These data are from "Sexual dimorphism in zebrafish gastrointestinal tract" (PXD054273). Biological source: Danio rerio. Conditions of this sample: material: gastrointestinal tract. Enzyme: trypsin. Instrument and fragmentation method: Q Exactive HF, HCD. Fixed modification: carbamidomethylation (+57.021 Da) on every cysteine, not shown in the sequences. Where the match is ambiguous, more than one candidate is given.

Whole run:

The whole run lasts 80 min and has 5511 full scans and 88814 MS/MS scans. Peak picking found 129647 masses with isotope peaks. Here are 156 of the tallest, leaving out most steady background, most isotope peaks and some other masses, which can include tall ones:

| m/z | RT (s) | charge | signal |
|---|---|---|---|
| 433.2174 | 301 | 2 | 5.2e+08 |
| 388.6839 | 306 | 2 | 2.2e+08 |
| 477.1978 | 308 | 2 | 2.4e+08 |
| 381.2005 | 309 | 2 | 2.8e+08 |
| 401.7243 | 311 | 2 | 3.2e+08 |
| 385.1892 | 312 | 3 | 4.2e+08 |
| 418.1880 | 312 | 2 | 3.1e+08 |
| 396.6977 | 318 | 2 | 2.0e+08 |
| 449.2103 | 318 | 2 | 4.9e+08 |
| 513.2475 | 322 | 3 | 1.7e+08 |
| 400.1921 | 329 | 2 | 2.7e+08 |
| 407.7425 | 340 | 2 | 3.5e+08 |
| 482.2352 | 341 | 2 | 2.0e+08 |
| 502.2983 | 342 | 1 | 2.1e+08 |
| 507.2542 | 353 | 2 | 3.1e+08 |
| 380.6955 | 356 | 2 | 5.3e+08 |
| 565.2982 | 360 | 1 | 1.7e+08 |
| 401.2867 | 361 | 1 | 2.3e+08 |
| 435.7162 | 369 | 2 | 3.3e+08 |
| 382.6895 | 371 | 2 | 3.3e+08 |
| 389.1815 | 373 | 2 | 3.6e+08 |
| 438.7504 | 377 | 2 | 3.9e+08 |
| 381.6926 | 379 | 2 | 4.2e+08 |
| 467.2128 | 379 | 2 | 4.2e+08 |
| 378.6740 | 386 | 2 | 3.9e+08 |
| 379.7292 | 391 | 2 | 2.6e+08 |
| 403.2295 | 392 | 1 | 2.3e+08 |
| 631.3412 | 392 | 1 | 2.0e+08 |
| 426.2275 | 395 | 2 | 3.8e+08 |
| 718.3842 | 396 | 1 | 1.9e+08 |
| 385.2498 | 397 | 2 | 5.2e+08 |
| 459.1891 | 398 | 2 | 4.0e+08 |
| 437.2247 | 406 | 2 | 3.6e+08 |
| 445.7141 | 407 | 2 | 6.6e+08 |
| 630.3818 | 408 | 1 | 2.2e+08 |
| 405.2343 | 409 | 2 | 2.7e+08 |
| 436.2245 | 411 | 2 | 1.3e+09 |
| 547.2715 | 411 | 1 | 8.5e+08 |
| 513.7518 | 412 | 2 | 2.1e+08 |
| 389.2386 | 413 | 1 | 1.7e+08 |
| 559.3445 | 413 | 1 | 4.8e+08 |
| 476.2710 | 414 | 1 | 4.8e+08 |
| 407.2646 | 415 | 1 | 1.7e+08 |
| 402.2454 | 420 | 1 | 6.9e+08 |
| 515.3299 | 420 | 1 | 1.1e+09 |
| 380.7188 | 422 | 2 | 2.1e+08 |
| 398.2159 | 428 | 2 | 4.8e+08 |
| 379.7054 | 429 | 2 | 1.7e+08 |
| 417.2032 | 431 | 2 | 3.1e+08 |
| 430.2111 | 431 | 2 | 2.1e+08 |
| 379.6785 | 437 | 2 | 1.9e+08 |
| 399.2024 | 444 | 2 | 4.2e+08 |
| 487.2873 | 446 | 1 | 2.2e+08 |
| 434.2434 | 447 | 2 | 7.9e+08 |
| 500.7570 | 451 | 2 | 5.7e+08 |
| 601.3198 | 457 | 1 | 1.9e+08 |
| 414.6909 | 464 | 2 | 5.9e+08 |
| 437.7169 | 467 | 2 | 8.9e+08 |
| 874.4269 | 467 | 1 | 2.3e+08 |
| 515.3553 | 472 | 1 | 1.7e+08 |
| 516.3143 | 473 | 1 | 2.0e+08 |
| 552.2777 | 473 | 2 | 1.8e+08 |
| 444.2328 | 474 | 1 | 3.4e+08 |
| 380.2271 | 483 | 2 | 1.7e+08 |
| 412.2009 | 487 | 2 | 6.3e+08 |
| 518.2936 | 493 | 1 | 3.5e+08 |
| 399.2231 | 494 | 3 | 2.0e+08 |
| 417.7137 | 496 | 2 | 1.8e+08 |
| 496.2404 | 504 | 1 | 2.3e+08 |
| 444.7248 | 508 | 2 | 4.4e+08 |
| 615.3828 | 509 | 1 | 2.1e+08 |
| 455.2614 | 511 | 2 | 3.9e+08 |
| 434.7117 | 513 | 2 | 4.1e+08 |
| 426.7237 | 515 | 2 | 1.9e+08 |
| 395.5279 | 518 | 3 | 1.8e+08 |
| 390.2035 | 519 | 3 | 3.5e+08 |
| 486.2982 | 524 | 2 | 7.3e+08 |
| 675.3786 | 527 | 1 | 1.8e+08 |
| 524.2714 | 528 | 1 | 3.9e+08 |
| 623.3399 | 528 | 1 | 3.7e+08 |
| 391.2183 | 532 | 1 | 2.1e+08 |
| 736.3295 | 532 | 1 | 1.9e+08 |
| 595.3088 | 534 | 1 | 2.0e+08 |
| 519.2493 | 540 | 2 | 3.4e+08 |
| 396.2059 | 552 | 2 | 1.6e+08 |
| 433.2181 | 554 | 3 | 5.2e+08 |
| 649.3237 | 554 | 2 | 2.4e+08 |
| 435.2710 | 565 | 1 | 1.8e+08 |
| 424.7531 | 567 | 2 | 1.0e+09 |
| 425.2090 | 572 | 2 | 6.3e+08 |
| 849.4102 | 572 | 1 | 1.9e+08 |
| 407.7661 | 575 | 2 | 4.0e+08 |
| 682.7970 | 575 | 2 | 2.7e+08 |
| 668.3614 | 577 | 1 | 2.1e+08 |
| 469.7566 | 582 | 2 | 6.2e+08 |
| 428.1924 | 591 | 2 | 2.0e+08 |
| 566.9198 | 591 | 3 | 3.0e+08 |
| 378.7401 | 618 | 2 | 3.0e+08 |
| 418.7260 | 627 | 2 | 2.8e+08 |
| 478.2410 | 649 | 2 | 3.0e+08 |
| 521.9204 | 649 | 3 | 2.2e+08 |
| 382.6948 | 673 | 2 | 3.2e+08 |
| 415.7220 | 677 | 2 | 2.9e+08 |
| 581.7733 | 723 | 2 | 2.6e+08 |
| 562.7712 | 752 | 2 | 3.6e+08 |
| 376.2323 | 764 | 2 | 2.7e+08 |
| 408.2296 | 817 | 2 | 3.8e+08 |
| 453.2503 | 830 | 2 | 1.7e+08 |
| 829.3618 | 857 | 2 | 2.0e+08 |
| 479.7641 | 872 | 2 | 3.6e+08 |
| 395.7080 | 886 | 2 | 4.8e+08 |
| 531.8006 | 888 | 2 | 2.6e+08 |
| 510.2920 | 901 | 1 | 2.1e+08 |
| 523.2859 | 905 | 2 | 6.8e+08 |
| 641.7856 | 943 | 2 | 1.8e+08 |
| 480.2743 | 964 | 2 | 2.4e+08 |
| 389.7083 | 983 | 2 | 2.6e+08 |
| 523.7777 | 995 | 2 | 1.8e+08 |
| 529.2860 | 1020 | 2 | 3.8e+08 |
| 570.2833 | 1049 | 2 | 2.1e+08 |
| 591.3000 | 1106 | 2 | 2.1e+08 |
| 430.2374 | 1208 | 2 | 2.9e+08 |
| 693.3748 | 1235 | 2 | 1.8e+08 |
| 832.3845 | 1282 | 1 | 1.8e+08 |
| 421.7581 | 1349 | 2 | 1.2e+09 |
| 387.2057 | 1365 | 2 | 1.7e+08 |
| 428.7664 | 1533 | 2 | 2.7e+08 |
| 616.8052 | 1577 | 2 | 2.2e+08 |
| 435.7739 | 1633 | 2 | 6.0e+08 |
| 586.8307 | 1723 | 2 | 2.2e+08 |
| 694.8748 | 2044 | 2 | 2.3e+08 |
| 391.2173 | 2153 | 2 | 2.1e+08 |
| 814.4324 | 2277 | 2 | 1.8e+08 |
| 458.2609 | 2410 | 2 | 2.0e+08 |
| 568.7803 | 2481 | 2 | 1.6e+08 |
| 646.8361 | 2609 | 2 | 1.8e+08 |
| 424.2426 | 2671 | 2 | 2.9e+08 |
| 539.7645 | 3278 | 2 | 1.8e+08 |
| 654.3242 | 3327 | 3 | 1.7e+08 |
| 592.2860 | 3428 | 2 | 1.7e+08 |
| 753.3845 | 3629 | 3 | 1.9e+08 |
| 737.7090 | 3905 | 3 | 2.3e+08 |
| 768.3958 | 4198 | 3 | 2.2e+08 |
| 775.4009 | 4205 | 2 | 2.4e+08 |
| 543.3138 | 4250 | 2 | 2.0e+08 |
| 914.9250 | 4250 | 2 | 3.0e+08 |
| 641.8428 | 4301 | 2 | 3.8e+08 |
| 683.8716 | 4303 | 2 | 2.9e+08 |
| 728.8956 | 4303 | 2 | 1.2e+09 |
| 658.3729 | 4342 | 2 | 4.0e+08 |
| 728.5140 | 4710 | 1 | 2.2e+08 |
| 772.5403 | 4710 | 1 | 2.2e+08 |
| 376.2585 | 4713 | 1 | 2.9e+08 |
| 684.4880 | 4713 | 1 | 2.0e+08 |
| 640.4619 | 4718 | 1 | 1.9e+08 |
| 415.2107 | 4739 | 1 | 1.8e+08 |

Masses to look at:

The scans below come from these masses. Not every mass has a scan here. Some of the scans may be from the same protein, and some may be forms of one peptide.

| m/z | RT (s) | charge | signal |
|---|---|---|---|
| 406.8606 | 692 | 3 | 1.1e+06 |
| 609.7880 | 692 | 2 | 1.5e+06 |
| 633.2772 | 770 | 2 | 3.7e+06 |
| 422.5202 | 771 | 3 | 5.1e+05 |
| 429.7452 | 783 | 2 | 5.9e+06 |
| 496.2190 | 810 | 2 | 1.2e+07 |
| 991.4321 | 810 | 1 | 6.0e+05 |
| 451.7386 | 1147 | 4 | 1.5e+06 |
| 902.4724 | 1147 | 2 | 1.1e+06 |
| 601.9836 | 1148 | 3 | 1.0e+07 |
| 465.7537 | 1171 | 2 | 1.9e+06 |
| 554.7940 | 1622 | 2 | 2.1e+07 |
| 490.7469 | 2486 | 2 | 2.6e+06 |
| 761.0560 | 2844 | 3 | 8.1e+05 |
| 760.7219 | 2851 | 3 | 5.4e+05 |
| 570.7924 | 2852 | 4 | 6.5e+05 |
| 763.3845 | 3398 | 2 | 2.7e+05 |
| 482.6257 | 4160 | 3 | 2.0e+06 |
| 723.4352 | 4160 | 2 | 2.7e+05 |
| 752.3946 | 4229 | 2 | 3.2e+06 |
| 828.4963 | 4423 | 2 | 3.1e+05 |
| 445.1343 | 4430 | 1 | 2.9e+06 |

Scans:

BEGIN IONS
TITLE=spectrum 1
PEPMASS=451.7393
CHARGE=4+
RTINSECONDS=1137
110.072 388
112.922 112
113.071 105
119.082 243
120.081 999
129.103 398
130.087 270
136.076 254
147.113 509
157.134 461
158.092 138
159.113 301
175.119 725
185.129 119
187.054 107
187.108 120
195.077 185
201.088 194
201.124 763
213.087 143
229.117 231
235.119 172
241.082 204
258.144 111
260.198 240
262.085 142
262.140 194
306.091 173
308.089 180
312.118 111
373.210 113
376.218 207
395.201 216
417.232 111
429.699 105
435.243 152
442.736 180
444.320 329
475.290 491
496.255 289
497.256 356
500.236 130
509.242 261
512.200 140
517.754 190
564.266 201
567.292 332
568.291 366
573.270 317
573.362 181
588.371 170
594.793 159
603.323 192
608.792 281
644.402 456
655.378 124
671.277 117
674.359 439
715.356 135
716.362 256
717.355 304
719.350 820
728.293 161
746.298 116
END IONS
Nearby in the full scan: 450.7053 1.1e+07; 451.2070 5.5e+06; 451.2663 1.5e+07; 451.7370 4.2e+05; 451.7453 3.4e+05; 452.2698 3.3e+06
Proposed peptide: HPDGLRPEDQAIVTQK
Est. probability: 90%
Other possibilities: none found
Source protein: Plasma retinol-binding protein II (rbp4, Q9PT95)
Peak annotations:
mz,ion
147.113,y(1)
376.218,y(3)
475.290,y(4)
588.371,y(5)
235.119,b(2)
509.242,b(9)²⁺
573.270,b(10)²⁺
608.792,b(11)²⁺
129.103,y(1)-H2O
130.087,y(1)-NH3
258.144,y(2)-NH3
500.236,b(9)-H2O²⁺
564.266,b(10)-H2O²⁺
110.072,immonium H

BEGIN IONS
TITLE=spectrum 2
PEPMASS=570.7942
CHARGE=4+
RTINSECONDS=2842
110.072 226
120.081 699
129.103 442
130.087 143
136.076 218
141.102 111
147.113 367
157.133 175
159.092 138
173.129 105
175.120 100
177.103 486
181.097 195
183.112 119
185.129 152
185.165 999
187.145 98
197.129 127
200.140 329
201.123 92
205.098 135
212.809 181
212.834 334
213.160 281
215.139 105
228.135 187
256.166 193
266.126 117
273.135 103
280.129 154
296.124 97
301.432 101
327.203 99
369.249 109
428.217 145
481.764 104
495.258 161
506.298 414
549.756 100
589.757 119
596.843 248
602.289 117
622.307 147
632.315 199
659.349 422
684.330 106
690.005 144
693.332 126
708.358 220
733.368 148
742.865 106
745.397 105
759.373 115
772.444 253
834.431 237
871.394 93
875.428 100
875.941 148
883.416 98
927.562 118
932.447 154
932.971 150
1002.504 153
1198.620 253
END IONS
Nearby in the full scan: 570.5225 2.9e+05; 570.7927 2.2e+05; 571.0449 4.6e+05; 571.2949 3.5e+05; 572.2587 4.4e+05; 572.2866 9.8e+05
Proposed peptide: VLGFNSQAHQPVEQIHSNFK
Est. probability: 90%
Other possibilities: none found
Source protein: Leukocyte elastase inhibitor (serpinb1l1, F1R9A9)
Peak annotations:
mz,ion
147.113,y(1)
495.258,y(4)
632.315,y(5)
745.397,y(6)
1002.504,y(8)
1198.620,y(10)
875.428,y(15)²⁺
932.447,y(16)²⁺
690.005,y(18)³⁺
213.160,b(2)
129.103,y(1)-H2O
130.087,y(1)-NH3
759.373,b(14)-H2O²⁺
185.165,a(2)
110.072,immonium H
120.081,immonium F

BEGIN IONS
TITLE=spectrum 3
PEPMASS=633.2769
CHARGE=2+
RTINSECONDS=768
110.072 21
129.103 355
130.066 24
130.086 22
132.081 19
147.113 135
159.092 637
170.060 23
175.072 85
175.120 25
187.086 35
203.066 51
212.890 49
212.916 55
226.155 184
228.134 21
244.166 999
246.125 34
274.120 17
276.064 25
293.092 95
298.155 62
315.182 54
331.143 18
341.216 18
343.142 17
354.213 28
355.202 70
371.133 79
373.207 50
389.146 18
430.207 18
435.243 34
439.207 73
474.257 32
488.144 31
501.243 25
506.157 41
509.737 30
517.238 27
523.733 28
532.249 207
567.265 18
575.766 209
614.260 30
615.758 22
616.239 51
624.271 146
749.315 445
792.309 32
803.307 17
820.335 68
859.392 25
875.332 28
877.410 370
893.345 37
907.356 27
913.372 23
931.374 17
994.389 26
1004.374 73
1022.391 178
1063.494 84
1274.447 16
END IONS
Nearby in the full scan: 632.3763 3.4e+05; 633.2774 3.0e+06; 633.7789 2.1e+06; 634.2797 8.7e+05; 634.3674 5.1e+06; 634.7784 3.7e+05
Proposed peptide: DSWKDCTEPK
Est. probability: 99%
Other possibilities: none found
Source protein: Si:ch211-137i24.10 (tm4sf21a, A2BEN8)
Peak annotations:
mz,ion
147.113,y(1)
244.166,y(2)
373.207,y(3)
474.257,y(4)
749.315,y(6)
877.410,y(7)
439.207,y(7)²⁺
1063.494,y(8)
532.249,y(8)²⁺
575.766,y(9)²⁺
203.066,b(2)
389.146,b(3)
517.238,b(4)
893.345,b(7)
1022.391,b(8)
129.103,y(1)-H2O
130.086,y(1)-NH3
226.155,y(2)-H2O
355.202,y(3)-H2O
859.392,y(7)-H2O
430.207,y(7)-H2O²⁺
523.733,y(8)-NH3²⁺
371.133,b(3)-H2O
614.260,b(5)-H2O
875.332,b(7)-H2O
1004.374,b(8)-H2O
175.072,a(2)
994.389,a(8)
624.271,p-H2O²⁺
246.125,int. SW-CO
274.120,int. SW
276.064,int. DC
315.182,int. WK
506.157,int. DCTE
159.092,immonium W

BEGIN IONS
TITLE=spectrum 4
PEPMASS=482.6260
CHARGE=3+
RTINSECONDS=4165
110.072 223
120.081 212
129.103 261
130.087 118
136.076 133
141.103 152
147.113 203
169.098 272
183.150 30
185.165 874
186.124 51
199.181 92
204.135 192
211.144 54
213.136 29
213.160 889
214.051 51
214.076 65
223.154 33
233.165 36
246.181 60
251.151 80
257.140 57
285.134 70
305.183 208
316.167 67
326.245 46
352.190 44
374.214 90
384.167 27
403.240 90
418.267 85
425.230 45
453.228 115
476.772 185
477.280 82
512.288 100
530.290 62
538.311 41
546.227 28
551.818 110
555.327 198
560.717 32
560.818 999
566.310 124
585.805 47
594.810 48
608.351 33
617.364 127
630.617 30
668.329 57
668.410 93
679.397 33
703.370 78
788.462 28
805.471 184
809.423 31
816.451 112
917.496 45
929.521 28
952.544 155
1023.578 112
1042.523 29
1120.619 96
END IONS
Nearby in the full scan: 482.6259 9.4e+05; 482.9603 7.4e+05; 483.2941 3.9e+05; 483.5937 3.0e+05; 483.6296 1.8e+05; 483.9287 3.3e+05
Proposed peptide: VLIPAFHIHLTGK
Est. probability: 99%
Other possibilities: none found
Source protein: Si:ch211-137i24.10 (tm4sf21a, A2BEN8)
Peak annotations:
mz,ion
147.113,y(1)
204.135,y(2)
305.183,y(3)
418.267,y(4)
555.327,y(5)
668.410,y(6)
805.471,y(7)
403.240,y(7)²⁺
952.544,y(8)
476.772,y(8)²⁺
1023.578,y(9)
512.288,y(9)²⁺
1120.619,y(10)
560.818,y(10)²⁺
374.214,y(10)³⁺
617.364,y(11)²⁺
213.160,b(2)
326.245,b(3)
129.103,y(1)-H2O
130.087,y(1)-NH3
186.124,y(2)-H2O
551.818,y(10)-H2O²⁺
608.351,y(11)-H2O²⁺
185.165,a(2)
141.103,int. PA-CO
169.098,int. PA
183.150,int. IP-CO
211.144,int. IP
223.154,int. HI-CO
251.151,int. HI
257.140,int. FH-CO
285.134,int. FH
316.167,int. PAF
453.228,int. PAFH
566.310,int. PAFHI
703.370,int. PAFHIH
110.072,immonium H
120.081,immonium F

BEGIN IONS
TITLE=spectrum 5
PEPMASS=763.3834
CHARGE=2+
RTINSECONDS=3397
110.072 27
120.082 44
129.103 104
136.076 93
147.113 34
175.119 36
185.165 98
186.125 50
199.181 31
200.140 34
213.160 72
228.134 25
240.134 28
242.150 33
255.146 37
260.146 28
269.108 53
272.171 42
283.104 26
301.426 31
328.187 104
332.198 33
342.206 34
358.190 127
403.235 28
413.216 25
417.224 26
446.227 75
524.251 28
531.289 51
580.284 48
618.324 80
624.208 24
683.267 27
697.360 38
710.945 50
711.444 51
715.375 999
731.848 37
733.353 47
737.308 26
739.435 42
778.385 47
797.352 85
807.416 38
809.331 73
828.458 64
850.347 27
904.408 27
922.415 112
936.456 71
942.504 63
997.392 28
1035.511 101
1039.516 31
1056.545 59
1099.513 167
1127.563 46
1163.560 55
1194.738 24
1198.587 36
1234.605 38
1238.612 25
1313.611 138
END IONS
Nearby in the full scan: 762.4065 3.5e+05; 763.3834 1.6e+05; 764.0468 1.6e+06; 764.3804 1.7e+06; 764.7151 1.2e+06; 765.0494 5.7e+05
Proposed peptide: IVDVYENLYQNR
Est. probability: 99%
Other possibilities: none found
Source protein: non-specific serine/threonine protein kinase (mapkapk2a, Q7T2F2)
Peak annotations:
mz,ion
175.119,y(1)
417.224,y(3)
580.284,y(4)
807.416,y(6)
936.456,y(7)
1099.513,y(8)
1198.587,y(9)
1313.611,y(10)
213.160,b(2)
328.187,b(3)
185.165,a(2)
136.076,immonium Y
Further peaks fit a co-eluting peptide: GKSEYEDILQANNLPSSATPR (3+, m/z 764.05): b(2) 186.125, y(2) 272.171, y(5) 531.289, y(6) 618.324, y(7) 715.375, b(7) 809.331, y(8) 828.458, b(8) 922.415, y(9) 942.504, y(10) 1056.545, b(10) 1163.560, b(11) 1234.605

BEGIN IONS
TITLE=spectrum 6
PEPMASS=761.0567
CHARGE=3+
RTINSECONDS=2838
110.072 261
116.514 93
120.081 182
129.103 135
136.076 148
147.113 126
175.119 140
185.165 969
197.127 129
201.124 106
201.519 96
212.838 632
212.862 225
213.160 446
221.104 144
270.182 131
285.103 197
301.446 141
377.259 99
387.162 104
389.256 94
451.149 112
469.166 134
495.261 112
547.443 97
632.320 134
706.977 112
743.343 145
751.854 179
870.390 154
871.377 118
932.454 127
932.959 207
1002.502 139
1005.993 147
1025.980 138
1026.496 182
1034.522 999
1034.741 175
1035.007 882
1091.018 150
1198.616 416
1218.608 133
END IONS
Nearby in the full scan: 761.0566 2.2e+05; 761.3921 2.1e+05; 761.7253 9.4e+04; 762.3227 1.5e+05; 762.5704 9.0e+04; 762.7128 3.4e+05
Proposed peptide: VLGFNSQAHQPVEQIHSNFK with an M+1 precursor
Est. probability: 90%
Other possibilities: none found
Source protein: Leukocyte elastase inhibitor (serpinb1l1, F1R9A9)
Peak annotations:
mz,ion
147.113,y(1)
495.261,y(4)
632.320,y(5)
1002.502,y(8)
1198.616,y(10)
932.454,y(16)²⁺
1005.993,y(17)²⁺
1034.522,y(18)²⁺
213.160,b(2)
270.182,b(3)
129.103,y(1)-H2O
1025.980,y(18)-NH3²⁺
185.165,a(2)
197.127,int. PV
110.072,immonium H
120.081,immonium F
932.959,y(16)²⁺ M+1

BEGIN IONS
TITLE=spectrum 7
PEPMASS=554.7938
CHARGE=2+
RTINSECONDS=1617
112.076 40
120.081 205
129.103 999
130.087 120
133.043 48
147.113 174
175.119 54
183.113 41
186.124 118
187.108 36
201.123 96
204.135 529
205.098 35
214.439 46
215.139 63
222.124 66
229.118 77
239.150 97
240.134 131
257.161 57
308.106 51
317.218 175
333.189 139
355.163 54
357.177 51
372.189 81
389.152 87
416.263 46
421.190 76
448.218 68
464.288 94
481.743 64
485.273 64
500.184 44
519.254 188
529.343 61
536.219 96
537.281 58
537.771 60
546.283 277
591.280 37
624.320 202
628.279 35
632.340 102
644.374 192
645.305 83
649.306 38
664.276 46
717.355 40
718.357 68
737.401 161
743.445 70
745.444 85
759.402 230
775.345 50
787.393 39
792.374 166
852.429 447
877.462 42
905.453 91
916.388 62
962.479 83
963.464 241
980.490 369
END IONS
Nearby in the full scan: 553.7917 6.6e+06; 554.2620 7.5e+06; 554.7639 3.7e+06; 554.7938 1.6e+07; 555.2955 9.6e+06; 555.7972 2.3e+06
Proposed peptide: KQDICFLGK
Est. probability: 99%
Other possibilities: none found
Source protein: Plasma retinol-binding protein II (rbp4, Q9PT95)
Peak annotations:
mz,ion
147.113,y(1)
204.135,y(2)
317.218,y(3)
464.288,y(4)
624.320,y(5)
737.401,y(6)
852.429,y(7)
980.490,y(8)
257.161,b(2)
372.189,b(3)
485.273,b(4)
645.305,b(5)
792.374,b(6)
905.453,b(7)
962.479,b(8)
481.743,b(8)²⁺
129.103,y(1)-H2O
130.087,y(1)-NH3
186.124,y(2)-H2O
187.108,y(2)-NH3
963.464,y(8)-NH3
239.150,b(2)-H2O
240.134,b(2)-NH3
355.163,b(3)-NH3
628.279,b(5)-NH3
775.345,b(6)-NH3
877.462,a(7)
546.283,p-NH3²⁺
201.123,int. DI-CO
229.118,int. DI
308.106,int. CF
357.177,int. QDI
389.152,int. DIC
421.190,int. ICF
536.219,int. DICF
120.081,immonium F
133.043,immonium C(cam)

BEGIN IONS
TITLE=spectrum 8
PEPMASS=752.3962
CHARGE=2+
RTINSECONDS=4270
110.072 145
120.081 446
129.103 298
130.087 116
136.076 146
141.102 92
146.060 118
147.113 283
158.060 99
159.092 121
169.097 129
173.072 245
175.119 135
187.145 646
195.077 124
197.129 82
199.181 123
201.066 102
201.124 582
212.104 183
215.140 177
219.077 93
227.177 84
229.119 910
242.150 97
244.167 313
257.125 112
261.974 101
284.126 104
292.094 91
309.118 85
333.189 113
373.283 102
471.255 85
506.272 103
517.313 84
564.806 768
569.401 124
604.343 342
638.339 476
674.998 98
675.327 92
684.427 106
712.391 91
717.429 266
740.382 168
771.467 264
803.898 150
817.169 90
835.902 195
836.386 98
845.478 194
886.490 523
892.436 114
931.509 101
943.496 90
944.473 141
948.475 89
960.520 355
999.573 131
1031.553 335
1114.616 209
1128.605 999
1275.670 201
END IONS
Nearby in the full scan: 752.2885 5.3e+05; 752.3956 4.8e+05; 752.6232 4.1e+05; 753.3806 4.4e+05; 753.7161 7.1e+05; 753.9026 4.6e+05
Proposed peptide: VEFPADQLSALTGR
Est. probability: 99%
Other possibilities: none found
Source protein: Malate dehydrogenase (mdh2, Q7T334)
Peak annotations:
mz,ion
175.119,y(1)
333.189,y(3)
517.313,y(5)
604.343,y(6)
717.429,y(7)
845.478,y(8)
960.520,y(9)
1031.553,y(10)
1128.605,y(11)
564.806,y(11)²⁺
1275.670,y(12)
638.339,y(12)²⁺
229.119,b(2)
943.496,y(9)-NH3
201.124,a(2)
141.102,int. PA-CO
169.097,int. PA
187.145,int. LT-CO
197.129,int. LT-H2O
215.140,int. LT
242.150,int. QL
284.126,int. PAD
120.081,immonium F

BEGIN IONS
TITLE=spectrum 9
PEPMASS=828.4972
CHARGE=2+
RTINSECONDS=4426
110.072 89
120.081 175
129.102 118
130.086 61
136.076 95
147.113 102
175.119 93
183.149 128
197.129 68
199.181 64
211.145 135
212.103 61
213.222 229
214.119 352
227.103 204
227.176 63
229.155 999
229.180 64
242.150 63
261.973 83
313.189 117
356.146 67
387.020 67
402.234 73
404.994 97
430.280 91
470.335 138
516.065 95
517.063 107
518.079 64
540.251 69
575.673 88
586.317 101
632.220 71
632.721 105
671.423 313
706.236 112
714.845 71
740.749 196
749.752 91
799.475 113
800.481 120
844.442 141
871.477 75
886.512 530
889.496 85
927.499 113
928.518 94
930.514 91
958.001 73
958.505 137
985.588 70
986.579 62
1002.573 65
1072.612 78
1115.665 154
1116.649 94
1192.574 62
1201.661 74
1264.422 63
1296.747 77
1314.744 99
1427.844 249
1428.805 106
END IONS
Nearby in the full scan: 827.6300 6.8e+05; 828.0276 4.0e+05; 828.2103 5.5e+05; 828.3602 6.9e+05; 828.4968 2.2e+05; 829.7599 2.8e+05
Proposed peptide: VNVPVVGGHAGITIIPL
Est. probability: 75%
Other possibilities: none found
Source protein: Malate dehydrogenase (mdh2, Q7T334), if the peptide is right
Peak annotations:
mz,ion
229.155,y(2)
214.119,b(2)
313.189,b(3)
930.514,b(10)
1201.661,b(13)
1314.744,b(14)
1427.844,b(15)
211.145,y(2)-H2O
1296.747,b(14)-H2O
242.150,int. AGI
110.072,immonium H

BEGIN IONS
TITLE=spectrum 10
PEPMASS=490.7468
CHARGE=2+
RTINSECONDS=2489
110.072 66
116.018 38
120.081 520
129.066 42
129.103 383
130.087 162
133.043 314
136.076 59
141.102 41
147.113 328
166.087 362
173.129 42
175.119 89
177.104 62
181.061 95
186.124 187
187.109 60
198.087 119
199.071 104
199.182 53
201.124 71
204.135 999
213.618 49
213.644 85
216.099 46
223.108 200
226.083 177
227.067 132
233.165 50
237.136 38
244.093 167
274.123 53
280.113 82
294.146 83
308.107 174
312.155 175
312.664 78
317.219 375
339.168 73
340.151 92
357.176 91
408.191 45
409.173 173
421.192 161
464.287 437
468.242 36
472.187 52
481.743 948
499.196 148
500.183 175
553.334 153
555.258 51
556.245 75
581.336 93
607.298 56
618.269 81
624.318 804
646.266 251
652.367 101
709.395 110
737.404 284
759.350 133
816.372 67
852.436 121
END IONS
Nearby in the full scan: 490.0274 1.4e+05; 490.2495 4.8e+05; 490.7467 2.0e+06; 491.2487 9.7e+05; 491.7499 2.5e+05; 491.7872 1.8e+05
Against scan 7, the neutral mass is about 128.09 Da lighter. Shared peaks include scan 7's y(1), y(2), y(3), y(4), y(5), y(6) and y(7). Shifted by that mass: scan 7's b(3) to 244.093 (b(2) here), b(4) to 357.176 (b(3) here).
Proposed peptide: QDICFLGK
Est. probability: 99%
Other possibilities: none found
Source protein: Plasma retinol-binding protein II (rbp4, Q9PT95)
Peak annotations:
mz,ion
147.113,y(1)
204.135,y(2)
317.219,y(3)
464.287,y(4)
624.318,y(5)
312.664,y(5)²⁺
737.404,y(6)
852.436,y(7)
244.093,b(2)
357.176,b(3)
129.103,y(1)-H2O
130.087,y(1)-NH3
186.124,y(2)-H2O
187.109,y(2)-NH3
607.298,y(5)-NH3
226.083,b(2)-H2O
227.067,b(2)-NH3
339.168,b(3)-H2O
340.151,b(3)-NH3
499.196,b(4)-H2O
500.183,b(4)-NH3
646.266,b(5)-H2O
759.350,b(6)-H2O
816.372,b(7)-H2O
216.099,a(2)
481.743,p-H2O²⁺
274.123,int. IC
280.113,int. CF-CO
308.107,int. CF
421.192,int. ICF
120.081,immonium F
133.043,immonium C(cam)

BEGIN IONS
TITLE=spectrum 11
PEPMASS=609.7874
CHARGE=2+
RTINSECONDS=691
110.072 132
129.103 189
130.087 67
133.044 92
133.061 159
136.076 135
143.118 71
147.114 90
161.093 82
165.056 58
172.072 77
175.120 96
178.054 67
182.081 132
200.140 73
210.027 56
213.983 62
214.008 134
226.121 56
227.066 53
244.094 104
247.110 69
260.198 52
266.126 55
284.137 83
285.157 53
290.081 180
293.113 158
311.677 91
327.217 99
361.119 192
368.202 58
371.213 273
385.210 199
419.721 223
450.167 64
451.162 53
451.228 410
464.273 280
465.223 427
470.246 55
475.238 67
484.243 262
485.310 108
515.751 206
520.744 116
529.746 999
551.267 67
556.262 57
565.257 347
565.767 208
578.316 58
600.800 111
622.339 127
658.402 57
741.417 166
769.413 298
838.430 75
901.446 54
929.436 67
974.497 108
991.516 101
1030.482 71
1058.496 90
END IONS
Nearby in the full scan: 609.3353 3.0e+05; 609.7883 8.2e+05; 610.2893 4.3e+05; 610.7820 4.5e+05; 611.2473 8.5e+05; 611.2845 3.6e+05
Proposed peptide: RVAHTGFCEAA
Est. probability: 99%
Other possibilities: none found
Source protein: Plasma retinol-binding protein II (rbp4, Q9PT95)
Peak annotations:
mz,ion
161.093,y(2)
450.167,y(4)
327.217,b(3)
464.273,b(4)
622.339,b(6)
311.677,b(6)²⁺
769.413,b(7)
385.210,b(7)²⁺
929.436,b(8)
465.223,b(8)²⁺
1058.496,b(9)
529.746,b(9)²⁺
565.257,b(10)²⁺
520.744,b(9)-H2O²⁺
556.262,b(10)-H2O²⁺
741.417,a(7)
901.446,a(8)
361.119,int. CEA
110.072,immonium H
133.044,immonium C(cam)

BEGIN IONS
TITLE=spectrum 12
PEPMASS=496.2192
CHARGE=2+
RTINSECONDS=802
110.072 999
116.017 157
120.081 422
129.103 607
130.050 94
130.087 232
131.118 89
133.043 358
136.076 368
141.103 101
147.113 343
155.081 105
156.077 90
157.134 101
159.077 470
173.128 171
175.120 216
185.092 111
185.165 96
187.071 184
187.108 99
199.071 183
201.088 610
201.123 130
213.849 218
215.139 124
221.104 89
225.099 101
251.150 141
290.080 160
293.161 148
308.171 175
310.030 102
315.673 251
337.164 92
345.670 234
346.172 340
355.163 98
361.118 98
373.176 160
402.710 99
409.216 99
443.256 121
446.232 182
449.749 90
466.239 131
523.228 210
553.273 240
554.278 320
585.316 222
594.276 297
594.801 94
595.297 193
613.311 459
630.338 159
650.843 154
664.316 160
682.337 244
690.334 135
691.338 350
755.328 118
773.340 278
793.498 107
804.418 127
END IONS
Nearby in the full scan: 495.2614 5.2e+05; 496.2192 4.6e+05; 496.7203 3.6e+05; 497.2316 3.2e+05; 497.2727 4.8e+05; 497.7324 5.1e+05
Proposed peptide: VAHTGFCEA
Est. probability: 98%
Other possibilities: none found
Source protein: Plasma retinol-binding protein II (rbp4, Q9PT95)
Peak annotations:
mz,ion
308.171,b(3)
409.216,b(4)
466.239,b(5)
613.311,b(6)
773.340,b(7)
201.088,y(2)-H2O
361.118,y(3)-H2O
595.297,b(6)-H2O
755.328,b(7)-H2O
585.316,a(6)
110.072,immonium H
120.081,immonium F
133.043,immonium C(cam)

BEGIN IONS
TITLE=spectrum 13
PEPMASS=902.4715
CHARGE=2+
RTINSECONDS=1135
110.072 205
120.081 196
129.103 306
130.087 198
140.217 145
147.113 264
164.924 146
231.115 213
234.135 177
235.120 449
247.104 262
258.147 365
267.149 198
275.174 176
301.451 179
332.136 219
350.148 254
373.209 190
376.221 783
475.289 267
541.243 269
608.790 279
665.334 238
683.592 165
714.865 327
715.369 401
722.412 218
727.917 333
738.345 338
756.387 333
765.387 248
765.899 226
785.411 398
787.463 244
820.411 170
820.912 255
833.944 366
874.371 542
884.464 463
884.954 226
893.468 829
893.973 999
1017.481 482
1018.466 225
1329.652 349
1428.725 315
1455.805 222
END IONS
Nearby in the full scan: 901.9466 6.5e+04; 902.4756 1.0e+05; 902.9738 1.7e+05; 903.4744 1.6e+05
The same neutral mass as scan 1, at another charge and at about the same time. Recurring here: that scan's b(2), b(11)²⁺, y(1), y(3) and y(4).
Proposed peptide: HPDGLRPEDQAIVTQK
Est. probability: 99%
Other possibilities: none found
Source protein: Plasma retinol-binding protein II (rbp4, Q9PT95)
Peak annotations:
mz,ion
147.113,y(1)
275.174,y(2)
376.221,y(3)
475.289,y(4)
787.463,y(7)
785.411,y(14)²⁺
833.944,y(15)²⁺
235.120,b(2)
350.148,b(3)
1017.481,b(9)
608.790,b(11)²⁺
1329.652,b(12)
665.334,b(12)²⁺
1428.725,b(13)
714.865,b(13)²⁺
765.387,b(14)²⁺
129.103,y(1)-H2O
130.087,y(1)-NH3
258.147,y(2)-NH3
332.136,b(3)-H2O
756.387,b(7)-NH3
820.411,b(15)-H2O²⁺
820.912,b(15)-NH3²⁺
893.468,p-H2O²⁺
110.072,immonium H
715.369,b(13)²⁺ M+1
893.973,p-H2O²⁺ M+1

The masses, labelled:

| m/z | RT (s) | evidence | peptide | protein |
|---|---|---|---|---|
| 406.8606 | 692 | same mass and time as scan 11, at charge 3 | RVAHTGFCEAA | rbp4 |
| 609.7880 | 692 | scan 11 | RVAHTGFCEAA | rbp4 |
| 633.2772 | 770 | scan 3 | DSWKDCTEPK | tm4sf21a |
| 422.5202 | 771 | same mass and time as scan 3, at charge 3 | DSWKDCTEPK | tm4sf21a |
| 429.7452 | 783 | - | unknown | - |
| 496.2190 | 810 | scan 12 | VAHTGFCEA | rbp4 |
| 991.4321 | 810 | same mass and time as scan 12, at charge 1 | VAHTGFCEA | rbp4 |
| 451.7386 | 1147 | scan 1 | HPDGLRPEDQAIVTQK | rbp4 |
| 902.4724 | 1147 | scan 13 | HPDGLRPEDQAIVTQK | rbp4 |
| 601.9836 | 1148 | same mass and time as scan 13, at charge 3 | HPDGLRPEDQAIVTQK | rbp4 |
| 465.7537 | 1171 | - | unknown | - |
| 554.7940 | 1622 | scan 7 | KQDICFLGK | rbp4 |
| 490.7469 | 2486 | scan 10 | QDICFLGK | rbp4 |
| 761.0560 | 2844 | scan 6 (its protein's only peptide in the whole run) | VLGFNSQAHQPVEQIHSNFK with an M+1 precursor | serpinb1l1 (rests on one peptide) |
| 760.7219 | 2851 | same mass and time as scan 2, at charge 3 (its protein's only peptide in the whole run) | VLGFNSQAHQPVEQIHSNFK | serpinb1l1 (rests on one peptide) |
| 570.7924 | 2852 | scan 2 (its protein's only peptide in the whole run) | VLGFNSQAHQPVEQIHSNFK | serpinb1l1 (rests on one peptide) |
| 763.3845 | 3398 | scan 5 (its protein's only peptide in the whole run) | IVDVYENLYQNR | mapkapk2a (rests on one peptide) |
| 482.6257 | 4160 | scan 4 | VLIPAFHIHLTGK | tm4sf21a |
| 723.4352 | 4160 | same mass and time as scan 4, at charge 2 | VLIPAFHIHLTGK | tm4sf21a |
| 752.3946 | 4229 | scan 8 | VEFPADQLSALTGR | mdh2 |
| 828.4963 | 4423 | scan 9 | VNVPVVGGHAGITIIPL (uncertain) | mdh2, if the peptide is right |
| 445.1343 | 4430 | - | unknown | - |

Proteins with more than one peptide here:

- Scans 1, 7, 10, 11, 12 and 13: 5 peptides of Plasma retinol-binding protein II (rbp4, Q9PT95). These scans cover residues 155-179 and 182-192 of its 192 residues.
- Scans 3 and 4: 2 peptides of Si:ch211-137i24.10 (tm4sf21a, A2BEN8). These scans cover residues 60-72 and 135-144 of its 191 residues.